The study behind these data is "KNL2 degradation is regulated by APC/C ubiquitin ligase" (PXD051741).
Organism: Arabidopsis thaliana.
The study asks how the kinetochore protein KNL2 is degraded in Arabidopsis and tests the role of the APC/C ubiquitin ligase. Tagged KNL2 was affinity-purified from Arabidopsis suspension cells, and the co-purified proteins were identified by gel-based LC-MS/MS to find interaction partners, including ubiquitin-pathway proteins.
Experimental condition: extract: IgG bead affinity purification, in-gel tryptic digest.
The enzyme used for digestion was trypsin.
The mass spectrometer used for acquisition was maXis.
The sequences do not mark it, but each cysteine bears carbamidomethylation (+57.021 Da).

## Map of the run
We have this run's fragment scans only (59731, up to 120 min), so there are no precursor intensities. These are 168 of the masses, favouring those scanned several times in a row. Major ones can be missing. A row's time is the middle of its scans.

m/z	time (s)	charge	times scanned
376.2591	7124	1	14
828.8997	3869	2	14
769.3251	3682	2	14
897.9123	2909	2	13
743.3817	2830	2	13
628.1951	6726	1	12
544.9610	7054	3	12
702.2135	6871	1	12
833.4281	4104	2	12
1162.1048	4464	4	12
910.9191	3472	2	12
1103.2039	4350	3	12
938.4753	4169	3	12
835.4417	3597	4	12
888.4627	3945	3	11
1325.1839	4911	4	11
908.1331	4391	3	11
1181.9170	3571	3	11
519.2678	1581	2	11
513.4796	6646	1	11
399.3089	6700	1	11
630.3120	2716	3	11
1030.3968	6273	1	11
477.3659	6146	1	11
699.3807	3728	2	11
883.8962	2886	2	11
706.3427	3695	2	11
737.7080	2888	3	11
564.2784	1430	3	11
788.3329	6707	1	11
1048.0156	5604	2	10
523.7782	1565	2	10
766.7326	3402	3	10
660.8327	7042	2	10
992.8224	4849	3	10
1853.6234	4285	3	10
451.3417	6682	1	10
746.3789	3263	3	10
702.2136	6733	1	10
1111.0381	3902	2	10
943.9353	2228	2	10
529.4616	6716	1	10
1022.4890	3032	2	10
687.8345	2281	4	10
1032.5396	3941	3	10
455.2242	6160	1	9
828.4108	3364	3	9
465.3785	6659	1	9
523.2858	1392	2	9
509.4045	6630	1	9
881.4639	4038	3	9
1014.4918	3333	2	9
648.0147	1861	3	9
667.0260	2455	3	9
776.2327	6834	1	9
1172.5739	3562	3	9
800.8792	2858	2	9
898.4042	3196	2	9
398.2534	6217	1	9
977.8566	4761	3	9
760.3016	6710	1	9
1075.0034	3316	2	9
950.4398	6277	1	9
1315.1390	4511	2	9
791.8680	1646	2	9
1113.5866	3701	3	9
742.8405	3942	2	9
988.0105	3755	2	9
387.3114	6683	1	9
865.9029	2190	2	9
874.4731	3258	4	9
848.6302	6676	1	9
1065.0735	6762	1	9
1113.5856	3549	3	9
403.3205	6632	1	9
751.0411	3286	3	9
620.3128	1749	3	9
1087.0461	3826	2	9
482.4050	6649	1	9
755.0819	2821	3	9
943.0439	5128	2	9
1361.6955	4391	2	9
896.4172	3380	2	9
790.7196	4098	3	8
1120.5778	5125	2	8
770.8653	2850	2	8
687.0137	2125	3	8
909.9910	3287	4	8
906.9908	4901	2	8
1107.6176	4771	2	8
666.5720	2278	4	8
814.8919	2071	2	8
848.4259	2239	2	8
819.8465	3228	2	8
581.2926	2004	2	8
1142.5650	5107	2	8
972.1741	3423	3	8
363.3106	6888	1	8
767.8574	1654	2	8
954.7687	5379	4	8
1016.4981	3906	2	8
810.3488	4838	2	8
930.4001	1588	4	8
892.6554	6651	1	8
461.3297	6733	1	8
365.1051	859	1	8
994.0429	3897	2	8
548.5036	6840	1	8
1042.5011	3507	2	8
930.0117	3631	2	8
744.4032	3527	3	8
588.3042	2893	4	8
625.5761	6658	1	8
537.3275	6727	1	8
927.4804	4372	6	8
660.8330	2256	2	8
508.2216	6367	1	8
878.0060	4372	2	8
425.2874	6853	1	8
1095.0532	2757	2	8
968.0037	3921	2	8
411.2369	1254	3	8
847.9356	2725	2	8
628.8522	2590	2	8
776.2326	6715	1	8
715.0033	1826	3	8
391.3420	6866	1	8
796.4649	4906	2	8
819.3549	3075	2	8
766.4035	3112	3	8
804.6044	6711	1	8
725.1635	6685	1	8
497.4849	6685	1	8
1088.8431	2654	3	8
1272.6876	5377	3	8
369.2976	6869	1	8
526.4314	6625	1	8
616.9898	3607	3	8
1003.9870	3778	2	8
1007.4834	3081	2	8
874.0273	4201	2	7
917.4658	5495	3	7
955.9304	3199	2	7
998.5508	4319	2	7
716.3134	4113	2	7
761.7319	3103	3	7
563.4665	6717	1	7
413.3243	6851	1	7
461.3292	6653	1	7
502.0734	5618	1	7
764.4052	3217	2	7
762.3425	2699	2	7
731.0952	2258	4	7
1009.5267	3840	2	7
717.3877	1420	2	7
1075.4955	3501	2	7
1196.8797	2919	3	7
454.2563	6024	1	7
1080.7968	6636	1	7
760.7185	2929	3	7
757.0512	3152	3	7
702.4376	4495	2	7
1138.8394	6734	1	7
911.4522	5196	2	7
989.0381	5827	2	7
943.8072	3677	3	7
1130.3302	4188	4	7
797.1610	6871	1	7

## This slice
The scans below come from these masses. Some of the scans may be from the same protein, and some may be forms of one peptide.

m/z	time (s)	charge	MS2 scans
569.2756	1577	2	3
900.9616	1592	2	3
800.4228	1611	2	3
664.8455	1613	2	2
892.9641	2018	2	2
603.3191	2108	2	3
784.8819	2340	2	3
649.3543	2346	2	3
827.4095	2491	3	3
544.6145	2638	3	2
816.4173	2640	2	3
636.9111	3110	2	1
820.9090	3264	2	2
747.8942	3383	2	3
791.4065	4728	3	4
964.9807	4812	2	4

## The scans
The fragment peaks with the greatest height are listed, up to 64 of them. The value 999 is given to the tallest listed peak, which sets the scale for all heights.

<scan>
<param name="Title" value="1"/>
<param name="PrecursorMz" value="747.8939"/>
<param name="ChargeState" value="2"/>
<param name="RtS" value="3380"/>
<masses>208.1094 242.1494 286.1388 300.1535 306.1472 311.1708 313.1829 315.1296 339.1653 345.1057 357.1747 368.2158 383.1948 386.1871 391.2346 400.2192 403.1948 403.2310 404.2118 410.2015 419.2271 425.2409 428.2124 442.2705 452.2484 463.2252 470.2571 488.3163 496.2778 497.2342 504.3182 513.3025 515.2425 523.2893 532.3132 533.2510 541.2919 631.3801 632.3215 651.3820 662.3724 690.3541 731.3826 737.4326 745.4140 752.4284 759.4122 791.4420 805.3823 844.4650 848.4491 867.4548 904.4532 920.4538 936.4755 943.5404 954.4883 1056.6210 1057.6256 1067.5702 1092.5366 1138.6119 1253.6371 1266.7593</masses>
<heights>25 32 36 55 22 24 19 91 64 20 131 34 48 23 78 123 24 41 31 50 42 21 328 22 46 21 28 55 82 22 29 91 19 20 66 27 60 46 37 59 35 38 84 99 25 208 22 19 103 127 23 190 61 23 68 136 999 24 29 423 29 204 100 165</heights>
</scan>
Proposed sequence: AGLDAISDTYSIIR
Confidence: 99%
Other candidates: none close
Protein: DNA replication licensing factor MCM7 (MCM7, P43299)
Identified fragments: 488.3163 y4 | 651.3820 y5 | 752.4284 y6 | 867.4548 y7 | 954.4883 y8 | 1067.5702 y9 | 1138.6119 y10 | 1253.6371 y11 | 242.1494 b3 | 357.1747 b4 | 428.2124 b5 | 541.2919 b6 | 936.4755 y8-H2O | 339.1653 b4-H2O | 410.2015 b5-H2O | 523.2893 b6-H2O | 400.2192 a5 | 513.3025 a6 | 286.1388 int GLD | 300.1535 int LDA

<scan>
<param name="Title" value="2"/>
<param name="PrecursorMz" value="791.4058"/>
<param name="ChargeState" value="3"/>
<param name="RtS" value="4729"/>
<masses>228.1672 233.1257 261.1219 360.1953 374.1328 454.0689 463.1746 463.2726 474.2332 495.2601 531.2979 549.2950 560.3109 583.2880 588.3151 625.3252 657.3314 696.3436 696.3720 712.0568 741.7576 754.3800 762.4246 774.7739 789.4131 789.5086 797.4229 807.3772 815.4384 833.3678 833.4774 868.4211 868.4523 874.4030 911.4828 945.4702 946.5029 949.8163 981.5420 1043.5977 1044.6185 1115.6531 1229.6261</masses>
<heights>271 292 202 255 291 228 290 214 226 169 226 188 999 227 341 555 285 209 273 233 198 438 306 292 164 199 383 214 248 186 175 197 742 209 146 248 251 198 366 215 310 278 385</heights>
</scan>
Proposed sequence: LSPYVPAELEEYIATAYSSIR
Confidence: 90%
Other candidates: none close
Protein: DNA replication licensing factor MCM7 (MCM7, P43299)
Identified fragments: 625.3252 y5 | 696.3720 y6 | 797.4229 y7 | 868.4523 y8 | 981.5420 y9 | 560.3109 b5 | 360.1953 int PYV | 657.3314 int PYVPAE

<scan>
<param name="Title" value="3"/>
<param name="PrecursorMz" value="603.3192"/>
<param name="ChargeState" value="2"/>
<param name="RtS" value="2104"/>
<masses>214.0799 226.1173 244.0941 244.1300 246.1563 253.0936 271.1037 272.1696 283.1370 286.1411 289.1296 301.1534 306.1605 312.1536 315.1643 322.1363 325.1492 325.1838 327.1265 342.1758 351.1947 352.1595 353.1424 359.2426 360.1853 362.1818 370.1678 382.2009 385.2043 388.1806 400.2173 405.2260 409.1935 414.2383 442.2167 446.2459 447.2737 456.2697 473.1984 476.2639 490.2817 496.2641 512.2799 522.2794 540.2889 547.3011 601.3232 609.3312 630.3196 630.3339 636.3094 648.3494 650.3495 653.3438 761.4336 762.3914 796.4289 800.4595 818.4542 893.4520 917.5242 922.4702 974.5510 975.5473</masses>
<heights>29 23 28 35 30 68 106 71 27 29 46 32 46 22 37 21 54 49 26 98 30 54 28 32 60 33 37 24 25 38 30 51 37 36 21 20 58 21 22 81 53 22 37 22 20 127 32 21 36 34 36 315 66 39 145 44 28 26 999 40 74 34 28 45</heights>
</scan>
Proposed sequence: GSSGVGLTAAVMR
Confidence: 99%
Other candidates: none close
Protein: DNA replication licensing factor MCM7 (MCM7, P43299)
Identified fragments: 306.1605 y2 | 405.2260 y3 | 476.2639 y4 | 547.3011 y5 | 648.3494 y6 | 761.4336 y7 | 818.4542 y8 | 917.5242 y9 | 974.5510 y10 | 388.1806 b5 | 289.1296 y2-NH3 | 630.3339 y6-H2O | 214.0799 b3-H2O | 271.1037 b4-H2O | 370.1678 b5-H2O | 360.1853 a5 | 226.1173 int SGV-H2O | 244.1300 int SGV

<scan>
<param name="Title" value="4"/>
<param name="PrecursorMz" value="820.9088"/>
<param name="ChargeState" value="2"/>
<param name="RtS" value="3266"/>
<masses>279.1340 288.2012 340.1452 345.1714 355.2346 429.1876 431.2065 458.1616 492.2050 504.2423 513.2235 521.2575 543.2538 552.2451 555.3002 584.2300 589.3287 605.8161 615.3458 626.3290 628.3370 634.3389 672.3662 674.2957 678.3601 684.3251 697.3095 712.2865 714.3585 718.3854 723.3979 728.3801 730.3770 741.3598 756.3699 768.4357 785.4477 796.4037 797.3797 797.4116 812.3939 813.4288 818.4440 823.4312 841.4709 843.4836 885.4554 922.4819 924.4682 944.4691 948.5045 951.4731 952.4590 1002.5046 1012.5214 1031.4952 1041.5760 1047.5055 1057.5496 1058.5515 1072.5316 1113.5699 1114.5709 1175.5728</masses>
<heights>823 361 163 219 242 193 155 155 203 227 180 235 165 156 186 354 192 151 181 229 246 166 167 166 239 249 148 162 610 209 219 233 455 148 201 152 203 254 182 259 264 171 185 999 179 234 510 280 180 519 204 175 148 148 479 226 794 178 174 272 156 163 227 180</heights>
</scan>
Proposed sequence: no peptide assigned

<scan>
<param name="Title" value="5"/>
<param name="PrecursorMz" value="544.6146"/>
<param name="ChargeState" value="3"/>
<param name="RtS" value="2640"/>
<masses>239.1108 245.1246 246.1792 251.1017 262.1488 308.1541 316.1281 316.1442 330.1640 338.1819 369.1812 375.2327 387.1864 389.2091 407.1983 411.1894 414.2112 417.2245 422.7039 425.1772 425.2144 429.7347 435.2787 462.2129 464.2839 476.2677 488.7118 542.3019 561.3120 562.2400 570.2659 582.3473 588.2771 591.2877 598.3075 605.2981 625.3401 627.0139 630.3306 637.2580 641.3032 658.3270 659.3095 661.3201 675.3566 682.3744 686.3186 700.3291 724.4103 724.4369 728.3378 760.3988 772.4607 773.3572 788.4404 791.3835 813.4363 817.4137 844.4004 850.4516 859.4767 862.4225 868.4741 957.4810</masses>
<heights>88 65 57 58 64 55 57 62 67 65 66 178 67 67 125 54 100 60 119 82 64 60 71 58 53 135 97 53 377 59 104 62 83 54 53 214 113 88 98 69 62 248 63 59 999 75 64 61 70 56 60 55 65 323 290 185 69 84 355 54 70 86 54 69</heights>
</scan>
Proposed sequence: THVSYANALNWISR
Confidence: 99%
Other candidates: none close
Protein: DNA replication licensing factor MCM7 (MCM7, P43299)
Identified fragments: 262.1488 y2 | 375.2327 y3 | 561.3120 y4 | 675.3566 y5 | 788.4404 y6 | 859.4767 y7 | 239.1108 b2 | 338.1819 b3 | 425.2144 b4 | 588.2771 b5 | 659.3095 b6 | 330.1640 b6 2+ | 773.3572 b7 | 387.1864 b7 2+ | 844.4004 b8 | 422.7039 b8 2+ | 957.4810 b9 | 245.1246 y2-NH3 | 658.3270 y5-NH3 | 407.1983 b4-H2O | 570.2659 b5-H2O | 641.3032 b6-H2O | 251.1017 int SY | 414.2112 int LNW

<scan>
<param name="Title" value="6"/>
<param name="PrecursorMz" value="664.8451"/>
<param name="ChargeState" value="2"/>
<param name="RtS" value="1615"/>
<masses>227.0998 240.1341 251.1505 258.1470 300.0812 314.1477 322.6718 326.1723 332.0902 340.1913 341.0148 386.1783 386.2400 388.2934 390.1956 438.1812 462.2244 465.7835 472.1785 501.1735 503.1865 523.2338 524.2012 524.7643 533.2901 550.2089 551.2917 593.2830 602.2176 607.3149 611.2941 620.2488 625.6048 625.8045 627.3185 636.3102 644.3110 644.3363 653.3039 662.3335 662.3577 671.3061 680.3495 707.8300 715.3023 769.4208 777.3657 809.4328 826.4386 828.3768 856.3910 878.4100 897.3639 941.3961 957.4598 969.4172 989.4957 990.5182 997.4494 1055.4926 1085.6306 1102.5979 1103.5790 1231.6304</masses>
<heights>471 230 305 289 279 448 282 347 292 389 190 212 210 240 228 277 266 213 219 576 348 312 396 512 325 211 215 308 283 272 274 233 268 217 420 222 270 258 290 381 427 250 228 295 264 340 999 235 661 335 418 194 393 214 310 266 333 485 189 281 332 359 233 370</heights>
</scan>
Proposed sequence: PEIYGHEDIKK
Confidence: 99%
Other candidates: none close
Protein: DNA replication licensing factor MCM7 (MCM7, P43299)
Identified fragments: 388.2934 y3 | 769.4208 y6 | 826.4386 y7 | 989.4957 y8 | 1102.5979 y9 | 1231.6304 y10 | 227.0998 b2 | 340.1913 b3 | 941.3961 b8 | 607.3149 y10-H2O 2+

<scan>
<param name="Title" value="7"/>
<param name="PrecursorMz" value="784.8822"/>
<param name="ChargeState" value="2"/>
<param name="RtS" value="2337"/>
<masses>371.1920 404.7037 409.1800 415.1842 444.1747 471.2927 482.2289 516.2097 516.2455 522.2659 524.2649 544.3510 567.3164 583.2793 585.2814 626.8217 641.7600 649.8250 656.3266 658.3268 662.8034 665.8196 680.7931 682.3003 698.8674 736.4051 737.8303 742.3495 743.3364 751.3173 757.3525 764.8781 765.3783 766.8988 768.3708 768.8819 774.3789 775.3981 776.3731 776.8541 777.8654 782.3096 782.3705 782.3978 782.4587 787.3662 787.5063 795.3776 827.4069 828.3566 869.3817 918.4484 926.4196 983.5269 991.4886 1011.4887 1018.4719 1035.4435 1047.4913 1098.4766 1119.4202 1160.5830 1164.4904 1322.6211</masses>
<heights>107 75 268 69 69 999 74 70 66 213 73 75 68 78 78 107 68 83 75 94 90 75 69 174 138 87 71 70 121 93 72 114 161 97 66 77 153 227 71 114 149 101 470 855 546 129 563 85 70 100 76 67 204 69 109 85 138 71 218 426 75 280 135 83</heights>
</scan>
Proposed sequence: GDVHICLMGDPGVAK
Confidence: 99%
Other candidates: none close
Protein: DNA replication licensing factor MCM7 (MCM7, P43299)
Identified fragments: 471.2927 y5 | 774.3789 y8 | 1047.4913 y10 | 1160.5830 y11 | 698.8674 y13 2+ | 409.1800 b4 | 522.2659 b5 | 682.3003 b6 | 795.3776 b7 | 926.4196 b8 | 1098.4766 b10 | 757.3525 y8-NH3 | 776.3731 parent-NH3 2+ | 524.2649 int HICL

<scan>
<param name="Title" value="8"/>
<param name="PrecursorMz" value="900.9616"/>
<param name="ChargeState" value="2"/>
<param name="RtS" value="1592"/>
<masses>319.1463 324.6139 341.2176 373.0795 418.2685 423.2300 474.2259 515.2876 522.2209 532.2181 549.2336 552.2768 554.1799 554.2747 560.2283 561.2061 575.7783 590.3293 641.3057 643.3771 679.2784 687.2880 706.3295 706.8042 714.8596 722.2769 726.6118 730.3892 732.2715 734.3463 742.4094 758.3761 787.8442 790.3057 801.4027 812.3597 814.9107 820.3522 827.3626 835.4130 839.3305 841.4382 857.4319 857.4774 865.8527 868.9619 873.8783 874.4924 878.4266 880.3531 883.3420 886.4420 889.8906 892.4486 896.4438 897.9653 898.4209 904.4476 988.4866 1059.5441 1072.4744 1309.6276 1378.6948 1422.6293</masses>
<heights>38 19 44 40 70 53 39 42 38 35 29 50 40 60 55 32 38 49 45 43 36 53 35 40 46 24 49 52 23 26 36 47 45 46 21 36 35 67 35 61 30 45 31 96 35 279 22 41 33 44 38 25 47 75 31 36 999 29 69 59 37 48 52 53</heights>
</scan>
Proposed sequence: TAIHEVM(+15.99)EQQTVSIAK
Confidence: 90%
Other candidates: none close
Protein: DNA replication licensing factor MCM7 (MCM7, P43299)
Identified fragments: 418.2685 y4 | 874.4924 y8 | 1378.6948 y12 | 758.3761 y13 2+ | 814.9107 y14 2+ | 423.2300 b4 | 552.2768 b5 | 857.4774 y8-NH3 | 841.4382 y15-H2O 2+ | 868.9619 parent-CH4SO 2+ | 892.4486 parent-NH3 2+

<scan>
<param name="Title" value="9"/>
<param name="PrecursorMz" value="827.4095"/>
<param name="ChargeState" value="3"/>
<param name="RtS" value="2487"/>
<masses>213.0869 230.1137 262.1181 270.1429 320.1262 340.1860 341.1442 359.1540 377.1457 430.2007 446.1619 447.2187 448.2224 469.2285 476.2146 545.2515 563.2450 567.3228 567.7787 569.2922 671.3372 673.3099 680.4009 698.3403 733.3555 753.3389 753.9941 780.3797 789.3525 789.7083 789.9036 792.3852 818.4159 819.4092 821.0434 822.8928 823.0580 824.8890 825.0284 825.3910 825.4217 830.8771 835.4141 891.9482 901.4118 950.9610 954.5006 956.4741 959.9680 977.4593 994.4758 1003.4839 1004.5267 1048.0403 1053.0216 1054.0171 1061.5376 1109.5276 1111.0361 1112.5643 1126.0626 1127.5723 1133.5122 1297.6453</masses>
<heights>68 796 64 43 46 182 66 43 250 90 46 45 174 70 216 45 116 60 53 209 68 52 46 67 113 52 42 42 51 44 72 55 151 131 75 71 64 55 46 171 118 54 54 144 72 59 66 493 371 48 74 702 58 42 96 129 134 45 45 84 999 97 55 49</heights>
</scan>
Proposed sequence: HVLHVHQTEESPALGFEPLEPN
Confidence: 90%
Other candidates: none close
Protein: DNA replication licensing factor MCM7 (MCM7, P43299)
Identified fragments: 230.1137 y2 | 359.1540 y3 | 569.2922 y5 | 698.3403 y6 | 733.3555 b13 2+ | 789.9036 b14 2+ | 818.4159 b15 2+ | 891.9482 b16 2+ | 956.4741 b17 2+ | 1061.5376 b19 2+ | 1126.0626 b20 2+ | 213.0869 y2-NH3 | 341.1442 y3-H2O | 1053.0216 b19-NH3 2+ | 340.1860 int EPL | 469.2285 int EPLE

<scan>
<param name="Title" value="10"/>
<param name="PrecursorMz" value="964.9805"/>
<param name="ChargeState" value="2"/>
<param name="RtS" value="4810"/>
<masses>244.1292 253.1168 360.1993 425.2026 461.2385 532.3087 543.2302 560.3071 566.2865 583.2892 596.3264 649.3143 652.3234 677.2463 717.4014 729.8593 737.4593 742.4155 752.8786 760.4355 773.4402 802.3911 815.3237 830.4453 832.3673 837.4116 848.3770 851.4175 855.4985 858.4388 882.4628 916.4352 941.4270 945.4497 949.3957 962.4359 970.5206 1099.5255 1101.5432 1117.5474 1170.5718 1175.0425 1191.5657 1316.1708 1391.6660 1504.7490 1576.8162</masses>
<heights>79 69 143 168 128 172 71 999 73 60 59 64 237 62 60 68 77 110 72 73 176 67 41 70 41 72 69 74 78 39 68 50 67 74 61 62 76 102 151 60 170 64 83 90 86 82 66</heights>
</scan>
Against scan 2, the neutral mass is about 443.25 Da lighter. Shared peaks include scan 2's b5. Moved by the same mass: that scan's y6 to 253.1168 (y2 here), y8 to 425.2026 (y4 here).
Proposed sequence: LSPYVPAELEEYIATAY
Confidence: 90%
Other candidates: none close
Protein: DNA replication licensing factor MCM7 (MCM7, P43299)
Identified fragments: 253.1168 y2 | 425.2026 y4 | 461.2385 b4 | 560.3071 b5 | 970.5206 b9 | 1391.6660 b12 | 1504.7490 b13 | 941.4270 y8-H2O | 532.3087 a5 | 244.1292 int ATA

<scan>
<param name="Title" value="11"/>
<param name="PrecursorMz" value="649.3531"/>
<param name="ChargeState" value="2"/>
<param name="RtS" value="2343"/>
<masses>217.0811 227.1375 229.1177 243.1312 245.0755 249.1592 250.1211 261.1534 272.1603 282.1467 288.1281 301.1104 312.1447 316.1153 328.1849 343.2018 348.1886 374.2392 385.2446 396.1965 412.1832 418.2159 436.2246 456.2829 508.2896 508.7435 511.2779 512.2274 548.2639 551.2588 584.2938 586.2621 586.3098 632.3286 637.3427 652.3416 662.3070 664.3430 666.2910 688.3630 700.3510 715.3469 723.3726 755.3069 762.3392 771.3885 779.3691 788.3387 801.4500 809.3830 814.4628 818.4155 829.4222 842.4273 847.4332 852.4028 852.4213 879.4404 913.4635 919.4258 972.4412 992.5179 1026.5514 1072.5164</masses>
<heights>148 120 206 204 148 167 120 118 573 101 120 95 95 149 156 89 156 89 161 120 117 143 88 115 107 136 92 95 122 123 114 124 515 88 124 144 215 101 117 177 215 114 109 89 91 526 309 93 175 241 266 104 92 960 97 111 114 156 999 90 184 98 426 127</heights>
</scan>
Proposed sequence: TAVLAAANPAWGR
Confidence: 99%
Other candidates: none close
Protein: DNA replication licensing factor MCM7 (MCM7, P43299)
Identified fragments: 418.2159 y3 | 586.3098 y5 | 700.3510 y6 | 771.3885 y7 | 842.4273 y8 | 913.4635 y9 | 1026.5514 y10 | 272.1603 b3 | 385.2446 b4 | 456.2829 b5

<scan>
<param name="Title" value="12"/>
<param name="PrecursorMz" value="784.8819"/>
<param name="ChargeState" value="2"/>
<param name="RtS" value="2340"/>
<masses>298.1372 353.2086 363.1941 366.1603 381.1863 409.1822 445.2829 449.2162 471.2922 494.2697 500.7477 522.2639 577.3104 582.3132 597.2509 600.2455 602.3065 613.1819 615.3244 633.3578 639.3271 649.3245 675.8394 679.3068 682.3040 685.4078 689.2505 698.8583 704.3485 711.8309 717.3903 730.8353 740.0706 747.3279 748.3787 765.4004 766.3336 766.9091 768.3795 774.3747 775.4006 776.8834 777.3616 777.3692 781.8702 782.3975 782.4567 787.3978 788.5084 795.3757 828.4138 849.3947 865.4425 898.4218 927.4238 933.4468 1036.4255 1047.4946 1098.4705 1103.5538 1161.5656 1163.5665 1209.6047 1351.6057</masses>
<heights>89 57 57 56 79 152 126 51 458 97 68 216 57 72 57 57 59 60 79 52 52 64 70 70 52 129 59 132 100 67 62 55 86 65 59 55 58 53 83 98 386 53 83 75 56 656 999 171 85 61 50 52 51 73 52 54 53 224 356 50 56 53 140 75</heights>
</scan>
Same precursor as scan 7 and at about the same time. Shared peaks include scan 7's b5, b6, b7, b10, y5, y8, y10 and y13 2+.
Proposed sequence: GDVHICLMGDPGVAK
Confidence: 99%
Other candidates: none close
Protein: DNA replication licensing factor MCM7 (MCM7, P43299)
Identified fragments: 471.2922 y5 | 774.3747 y8 | 1047.4946 y10 | 649.3245 y12 2+ | 698.8583 y13 2+ | 409.1822 b4 | 522.2639 b5 | 682.3040 b6 | 795.3757 b7 | 1098.4705 b10 | 1351.6057 b13 | 711.8309 b14 2+ | 777.3692 b7-H2O | 381.1863 a4 | 494.2697 a5

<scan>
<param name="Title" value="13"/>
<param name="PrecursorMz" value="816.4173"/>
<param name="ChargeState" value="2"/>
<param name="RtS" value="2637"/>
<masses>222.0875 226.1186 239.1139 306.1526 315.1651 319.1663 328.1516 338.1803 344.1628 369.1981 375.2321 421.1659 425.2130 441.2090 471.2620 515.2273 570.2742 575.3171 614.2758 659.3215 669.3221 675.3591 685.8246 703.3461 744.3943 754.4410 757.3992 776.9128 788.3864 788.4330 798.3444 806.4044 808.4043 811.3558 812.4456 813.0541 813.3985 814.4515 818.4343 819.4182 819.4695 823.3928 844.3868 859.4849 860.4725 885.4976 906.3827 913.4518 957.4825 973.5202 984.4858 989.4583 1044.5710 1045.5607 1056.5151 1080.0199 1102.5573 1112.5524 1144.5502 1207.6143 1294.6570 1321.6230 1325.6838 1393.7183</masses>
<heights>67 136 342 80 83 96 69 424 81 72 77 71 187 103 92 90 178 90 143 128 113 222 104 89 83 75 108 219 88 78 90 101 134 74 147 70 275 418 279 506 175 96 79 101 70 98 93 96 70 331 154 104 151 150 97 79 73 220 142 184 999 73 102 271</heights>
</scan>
Same neutral mass as scan 5, at another charge and at about the same time. Recurring here: scan 5's b4, b6, b8, b9, y3, y5, y6 and y7.
Proposed sequence: THVSYANALNWISR
Confidence: 99%
Other candidates: none close
Protein: DNA replication licensing factor MCM7 (MCM7, P43299)
Identified fragments: 375.2321 y3 | 675.3591 y5 | 788.4330 y6 | 859.4849 y7 | 973.5202 y8 | 1044.5710 y9 | 1207.6143 y10 | 1294.6570 y11 | 1393.7183 y12 | 239.1139 b2 | 338.1803 b3 | 425.2130 b4 | 659.3215 b6 | 844.3868 b8 | 957.4825 b9 | 570.2742 b5-H2O

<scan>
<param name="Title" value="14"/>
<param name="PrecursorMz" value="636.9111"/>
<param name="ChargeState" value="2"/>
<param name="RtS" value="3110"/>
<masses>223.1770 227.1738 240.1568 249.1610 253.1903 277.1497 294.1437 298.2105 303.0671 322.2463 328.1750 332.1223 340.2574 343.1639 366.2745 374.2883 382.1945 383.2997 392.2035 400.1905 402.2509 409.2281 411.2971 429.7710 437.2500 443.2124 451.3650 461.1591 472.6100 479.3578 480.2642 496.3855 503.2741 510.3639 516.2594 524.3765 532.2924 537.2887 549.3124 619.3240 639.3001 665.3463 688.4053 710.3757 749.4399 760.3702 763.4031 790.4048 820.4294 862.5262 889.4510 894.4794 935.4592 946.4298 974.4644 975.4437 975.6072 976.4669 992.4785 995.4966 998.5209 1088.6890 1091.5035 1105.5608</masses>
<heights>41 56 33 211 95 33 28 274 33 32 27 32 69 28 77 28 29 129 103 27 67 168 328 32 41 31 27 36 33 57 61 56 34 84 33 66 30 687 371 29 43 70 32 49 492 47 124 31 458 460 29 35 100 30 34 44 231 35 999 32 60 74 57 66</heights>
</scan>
Proposed sequence: ALLLLLVGAPHR
Confidence: 99%
Other candidates: none close
Protein: DNA replication licensing factor MCM7 (MCM7, P43299)
Identified fragments: 409.2281 y3 | 480.2642 y4 | 537.2887 y5 | 749.4399 y7 | 862.5262 y8 | 975.6072 y9 | 1088.6890 y10 | 298.2105 b3 | 411.2971 b4 | 524.3765 b5 | 392.2035 y3-NH3 | 619.3240 y6-NH3 | 383.2997 a4 | 496.3855 a5 | 227.1738 int LL | 340.2574 int LLL

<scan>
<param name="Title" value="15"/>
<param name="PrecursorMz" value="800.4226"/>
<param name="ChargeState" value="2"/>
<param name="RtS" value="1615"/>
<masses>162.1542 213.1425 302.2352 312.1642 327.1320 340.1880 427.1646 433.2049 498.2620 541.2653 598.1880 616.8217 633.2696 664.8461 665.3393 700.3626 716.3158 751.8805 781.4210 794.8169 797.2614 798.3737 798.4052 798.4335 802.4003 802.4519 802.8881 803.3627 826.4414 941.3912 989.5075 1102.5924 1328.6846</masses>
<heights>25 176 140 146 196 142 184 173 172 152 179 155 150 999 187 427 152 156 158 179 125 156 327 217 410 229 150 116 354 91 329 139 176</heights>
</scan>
Against scan 6, this peptide measures about 271.15 Da heavier. Shared peaks include that scan's y7, y8 and y9. Moved by the same mass: that scan's b2 to 498.2620 (b5 here).
Proposed sequence: SLAPEIYGHEDIKK
Confidence: 90%
Other candidates: none close
Protein: DNA replication licensing factor MCM7 (MCM7, P43299)
Identified fragments: 826.4414 y7 | 989.5075 y8 | 1102.5924 y9 | 1328.6846 y11 | 664.8461 y11 2+ | 700.3626 y12 2+ | 498.2620 b5 | 340.1880 int PEI

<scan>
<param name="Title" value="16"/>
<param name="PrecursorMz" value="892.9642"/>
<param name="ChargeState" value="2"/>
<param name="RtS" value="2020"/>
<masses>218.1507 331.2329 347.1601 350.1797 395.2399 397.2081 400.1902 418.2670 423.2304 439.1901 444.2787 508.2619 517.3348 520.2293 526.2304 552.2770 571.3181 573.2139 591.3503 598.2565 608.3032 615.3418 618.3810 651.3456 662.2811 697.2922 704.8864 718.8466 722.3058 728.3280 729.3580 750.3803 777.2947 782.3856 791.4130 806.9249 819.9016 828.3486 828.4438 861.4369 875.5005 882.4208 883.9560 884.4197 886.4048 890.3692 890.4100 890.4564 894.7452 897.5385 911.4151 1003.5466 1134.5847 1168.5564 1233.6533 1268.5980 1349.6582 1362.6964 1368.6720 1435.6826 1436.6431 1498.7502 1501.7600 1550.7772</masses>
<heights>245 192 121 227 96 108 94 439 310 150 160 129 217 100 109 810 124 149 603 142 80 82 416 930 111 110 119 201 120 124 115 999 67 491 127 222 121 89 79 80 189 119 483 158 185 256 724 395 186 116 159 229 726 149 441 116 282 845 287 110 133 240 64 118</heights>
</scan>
Relative to scan 8, the neutral mass is about 15.99 Da lighter. Recurring here: that scan's b4, b5 and y4. Shifted by that mass, divided by the ion's charge: scan 8's y12 to 1362.6964, y13 2+ to 750.3803, y14 2+ to 806.9249.
Proposed sequence: TAIHEVMEQQTVSIAK
Confidence: 99%
Other candidates: none close
Protein: DNA replication licensing factor MCM7 (MCM7, P43299)
Identified fragments: 218.1507 y2 | 331.2329 y3 | 418.2670 y4 | 517.3348 y5 | 618.3810 y6 | 1003.5466 y9 | 1134.5847 y10 | 1233.6533 y11 | 1362.6964 y12 | 750.3803 y13 2+ | 806.9249 y14 2+ | 423.2304 b4 | 552.2770 b5 | 651.3456 b6 | 782.3856 b7 | 1268.5980 b11 | 819.9016 b15 2+ | 1349.6582 b12-H2O | 718.8466 b13-H2O 2+ | 395.2399 a4 | 883.9560 parent-H2O 2+

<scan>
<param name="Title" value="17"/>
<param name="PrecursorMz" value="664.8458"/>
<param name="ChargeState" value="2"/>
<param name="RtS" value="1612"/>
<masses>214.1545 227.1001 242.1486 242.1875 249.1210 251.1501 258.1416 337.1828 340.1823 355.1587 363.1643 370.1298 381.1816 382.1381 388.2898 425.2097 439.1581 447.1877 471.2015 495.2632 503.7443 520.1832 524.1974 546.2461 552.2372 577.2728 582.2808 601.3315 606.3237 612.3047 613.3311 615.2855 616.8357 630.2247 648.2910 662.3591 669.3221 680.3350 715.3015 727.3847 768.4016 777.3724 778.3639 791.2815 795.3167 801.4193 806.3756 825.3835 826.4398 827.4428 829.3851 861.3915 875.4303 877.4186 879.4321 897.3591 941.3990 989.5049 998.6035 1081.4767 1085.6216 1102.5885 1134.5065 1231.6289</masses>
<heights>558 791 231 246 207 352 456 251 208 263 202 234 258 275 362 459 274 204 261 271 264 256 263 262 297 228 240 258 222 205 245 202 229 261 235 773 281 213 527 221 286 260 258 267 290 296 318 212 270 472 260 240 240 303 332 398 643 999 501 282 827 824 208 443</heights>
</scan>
The same precursor as scan 6 and at about the same time. The peaks in common include that scan's b2, b3, b8, y3, y7, y8, y9 and y10.
Proposed sequence: PEIYGHEDIKK
Confidence: 99%
Other candidates: none close
Protein: DNA replication licensing factor MCM7 (MCM7, P43299)
Identified fragments: 388.2898 y3 | 826.4398 y7 | 989.5049 y8 | 1102.5885 y9 | 1231.6289 y10 | 227.1001 b2 | 340.1823 b3 | 941.3990 b8 | 471.2015 b8 2+ | 382.1381 int HED | 439.1581 int GHED

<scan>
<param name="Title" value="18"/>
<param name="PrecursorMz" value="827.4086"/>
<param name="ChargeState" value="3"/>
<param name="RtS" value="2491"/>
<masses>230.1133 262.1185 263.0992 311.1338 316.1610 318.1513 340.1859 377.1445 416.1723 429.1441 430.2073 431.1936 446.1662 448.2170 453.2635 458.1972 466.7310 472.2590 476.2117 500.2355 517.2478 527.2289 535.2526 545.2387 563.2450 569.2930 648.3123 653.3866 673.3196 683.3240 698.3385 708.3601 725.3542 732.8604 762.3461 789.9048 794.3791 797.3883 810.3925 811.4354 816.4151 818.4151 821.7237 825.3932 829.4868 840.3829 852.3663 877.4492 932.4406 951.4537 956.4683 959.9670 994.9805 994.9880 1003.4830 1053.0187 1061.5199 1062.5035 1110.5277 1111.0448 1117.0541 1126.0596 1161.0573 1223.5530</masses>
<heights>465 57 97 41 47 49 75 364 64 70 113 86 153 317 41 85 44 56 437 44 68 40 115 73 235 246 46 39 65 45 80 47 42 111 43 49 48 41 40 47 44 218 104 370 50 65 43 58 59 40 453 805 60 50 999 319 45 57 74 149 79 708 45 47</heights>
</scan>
Same precursor as scan 9 and at about the same time. Recurring here: that scan's b14 2+, b15 2+, b17 2+, b20 2+, y2, y5 and y6.
Proposed sequence: HVLHVHQTEESPALGFEPLEPN
Confidence: 90%
Other candidates: none close
Protein: DNA replication licensing factor MCM7 (MCM7, P43299)
Identified fragments: 230.1133 y2 | 569.2930 y5 | 698.3385 y6 | 789.9048 b14 2+ | 818.4151 b15 2+ | 956.4683 b17 2+ | 1126.0596 b20 2+ | 1053.0187 b19-NH3 2+ | 1117.0541 b20-H2O 2+ | 340.1859 int EPL | 431.1936 int GFEP

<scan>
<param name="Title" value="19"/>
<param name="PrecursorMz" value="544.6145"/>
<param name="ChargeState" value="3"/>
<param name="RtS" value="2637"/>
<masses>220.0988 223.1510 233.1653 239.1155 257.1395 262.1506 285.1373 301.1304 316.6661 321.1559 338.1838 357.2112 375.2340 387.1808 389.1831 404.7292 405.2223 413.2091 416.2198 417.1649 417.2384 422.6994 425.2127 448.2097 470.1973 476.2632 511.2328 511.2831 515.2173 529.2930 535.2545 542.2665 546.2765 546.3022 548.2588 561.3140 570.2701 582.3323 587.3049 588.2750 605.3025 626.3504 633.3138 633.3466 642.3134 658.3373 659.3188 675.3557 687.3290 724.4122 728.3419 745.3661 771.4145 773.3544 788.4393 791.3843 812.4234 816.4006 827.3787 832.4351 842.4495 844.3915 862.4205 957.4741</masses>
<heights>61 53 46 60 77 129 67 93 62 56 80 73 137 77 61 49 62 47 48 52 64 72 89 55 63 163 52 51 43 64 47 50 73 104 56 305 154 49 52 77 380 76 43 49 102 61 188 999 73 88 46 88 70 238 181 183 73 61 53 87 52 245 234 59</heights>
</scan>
Same precursor as scan 5 and at about the same time. Recurring here: scan 5's b8, b8 2+, b9, y2, y3, y4, y5 and y6.
Proposed sequence: THVSYANALNWISR
Confidence: 99%
Other candidates: none close
Protein: DNA replication licensing factor MCM7 (MCM7, P43299)
Identified fragments: 262.1506 y2 | 375.2340 y3 | 561.3140 y4 | 675.3557 y5 | 788.4393 y6 | 239.1155 b2 | 338.1838 b3 | 425.2127 b4 | 588.2750 b5 | 659.3188 b6 | 773.3544 b7 | 387.1808 b7 2+ | 844.3915 b8 | 422.6994 b8 2+ | 957.4741 b9 | 771.4145 y6-NH3 | 842.4495 y7-NH3 | 570.2701 b5-H2O | 321.1559 b6-H2O 2+ | 745.3661 a7 | 816.4006 a8 | 301.1304 int NW

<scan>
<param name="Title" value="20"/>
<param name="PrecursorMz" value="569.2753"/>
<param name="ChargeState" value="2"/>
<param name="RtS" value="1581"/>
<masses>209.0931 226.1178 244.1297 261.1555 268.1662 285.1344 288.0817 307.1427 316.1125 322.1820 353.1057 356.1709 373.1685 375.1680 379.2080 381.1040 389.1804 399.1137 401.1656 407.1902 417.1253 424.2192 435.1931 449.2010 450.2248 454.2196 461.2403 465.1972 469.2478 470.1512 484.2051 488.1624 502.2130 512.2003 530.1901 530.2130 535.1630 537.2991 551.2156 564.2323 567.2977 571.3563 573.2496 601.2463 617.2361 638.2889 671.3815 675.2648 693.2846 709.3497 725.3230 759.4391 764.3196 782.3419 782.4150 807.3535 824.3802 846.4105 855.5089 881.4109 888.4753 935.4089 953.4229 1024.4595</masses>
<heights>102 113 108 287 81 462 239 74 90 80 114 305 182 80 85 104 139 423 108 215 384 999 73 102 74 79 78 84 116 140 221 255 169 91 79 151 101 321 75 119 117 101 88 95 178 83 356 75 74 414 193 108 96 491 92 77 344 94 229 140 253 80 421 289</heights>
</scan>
Proposed sequence: LAEDGDIYNK
Confidence: 99%
Other candidates: none close
Protein: DNA replication licensing factor MCM7 (MCM7, P43299)
Identified fragments: 261.1555 y2 | 424.2192 y3 | 537.2991 y4 | 709.3497 y6 | 824.3802 y7 | 953.4229 y8 | 1024.4595 y9 | 601.2463 b6 | 244.1297 y2-NH3 | 407.1902 y3-NH3 | 807.3535 y7-NH3 | 935.4089 y8-H2O | 573.2496 a6 | 288.0817 int DGD | 316.1125 int AED | 401.1656 int DGDI | 417.1253 int EDGD | 449.2010 int GDIY

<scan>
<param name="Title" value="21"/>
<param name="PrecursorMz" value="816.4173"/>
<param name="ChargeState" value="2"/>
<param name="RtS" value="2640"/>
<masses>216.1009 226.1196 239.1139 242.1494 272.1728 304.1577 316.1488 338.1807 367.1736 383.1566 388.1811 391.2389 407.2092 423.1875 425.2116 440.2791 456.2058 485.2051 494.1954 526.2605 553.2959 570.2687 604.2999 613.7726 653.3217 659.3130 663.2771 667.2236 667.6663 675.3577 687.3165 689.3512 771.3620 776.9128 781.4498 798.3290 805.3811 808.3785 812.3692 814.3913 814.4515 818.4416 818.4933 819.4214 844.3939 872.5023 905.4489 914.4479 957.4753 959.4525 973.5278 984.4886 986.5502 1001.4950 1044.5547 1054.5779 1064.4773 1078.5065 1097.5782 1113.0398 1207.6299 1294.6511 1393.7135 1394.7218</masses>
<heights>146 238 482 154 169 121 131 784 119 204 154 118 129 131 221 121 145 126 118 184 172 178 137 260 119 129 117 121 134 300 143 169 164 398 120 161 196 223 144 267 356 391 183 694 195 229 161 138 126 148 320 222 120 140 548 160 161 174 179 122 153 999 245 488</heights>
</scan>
Same precursor as scan 13 and at about the same time. The peaks in common include that scan's b8, b9, y5, y8, y9, y10, y11 and y12.
Proposed sequence: THVSYANALNWISR
Confidence: 99%
Other candidates: none close
Protein: DNA replication licensing factor MCM7 (MCM7, P43299)
Identified fragments: 675.3577 y5 | 973.5278 y8 | 1044.5547 y9 | 1207.6299 y10 | 1294.6511 y11 | 1393.7135 y12 | 239.1139 b2 | 338.1807 b3 | 425.2116 b4 | 659.3130 b6 | 844.3939 b8 | 957.4753 b9 | 407.2092 b4-H2O | 570.2687 b5-H2O

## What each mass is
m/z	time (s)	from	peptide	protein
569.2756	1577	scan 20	LAEDGDIYNK	MCM7
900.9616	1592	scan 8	TAIHEVM(+15.99)EQQTVSIAK	MCM7
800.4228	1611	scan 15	SLAPEIYGHEDIKK	MCM7
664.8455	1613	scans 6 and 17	PEIYGHEDIKK	MCM7
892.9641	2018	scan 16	TAIHEVMEQQTVSIAK	MCM7
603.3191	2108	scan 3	GSSGVGLTAAVMR	MCM7
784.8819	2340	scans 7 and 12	GDVHICLMGDPGVAK	MCM7
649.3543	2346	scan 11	TAVLAAANPAWGR	MCM7
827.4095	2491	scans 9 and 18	HVLHVHQTEESPALGFEPLEPN	MCM7
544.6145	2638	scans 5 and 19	THVSYANALNWISR	MCM7
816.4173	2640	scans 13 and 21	THVSYANALNWISR	MCM7
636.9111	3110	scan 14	ALLLLLVGAPHR	MCM7
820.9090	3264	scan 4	unassigned	-
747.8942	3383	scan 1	AGLDAISDTYSIIR	MCM7
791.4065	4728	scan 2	LSPYVPAELEEYIATAYSSIR	MCM7
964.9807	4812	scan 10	LSPYVPAELEEYIATAY	MCM7

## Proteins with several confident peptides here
- Scans 1, 2, 3, 5, 6, 7, 8, 9, 10, 11, 12, 13, 14, 15, 16, 17, 18, 19, 20 and 21: 13 peptides of DNA replication licensing factor MCM7 (MCM7, P43299). These scans cover residues 320-329, 333-358, 368-382, 403-415, 451-466, 477-489, 531-552, 564-584, 648-661 and 670-683 of its 716 residues.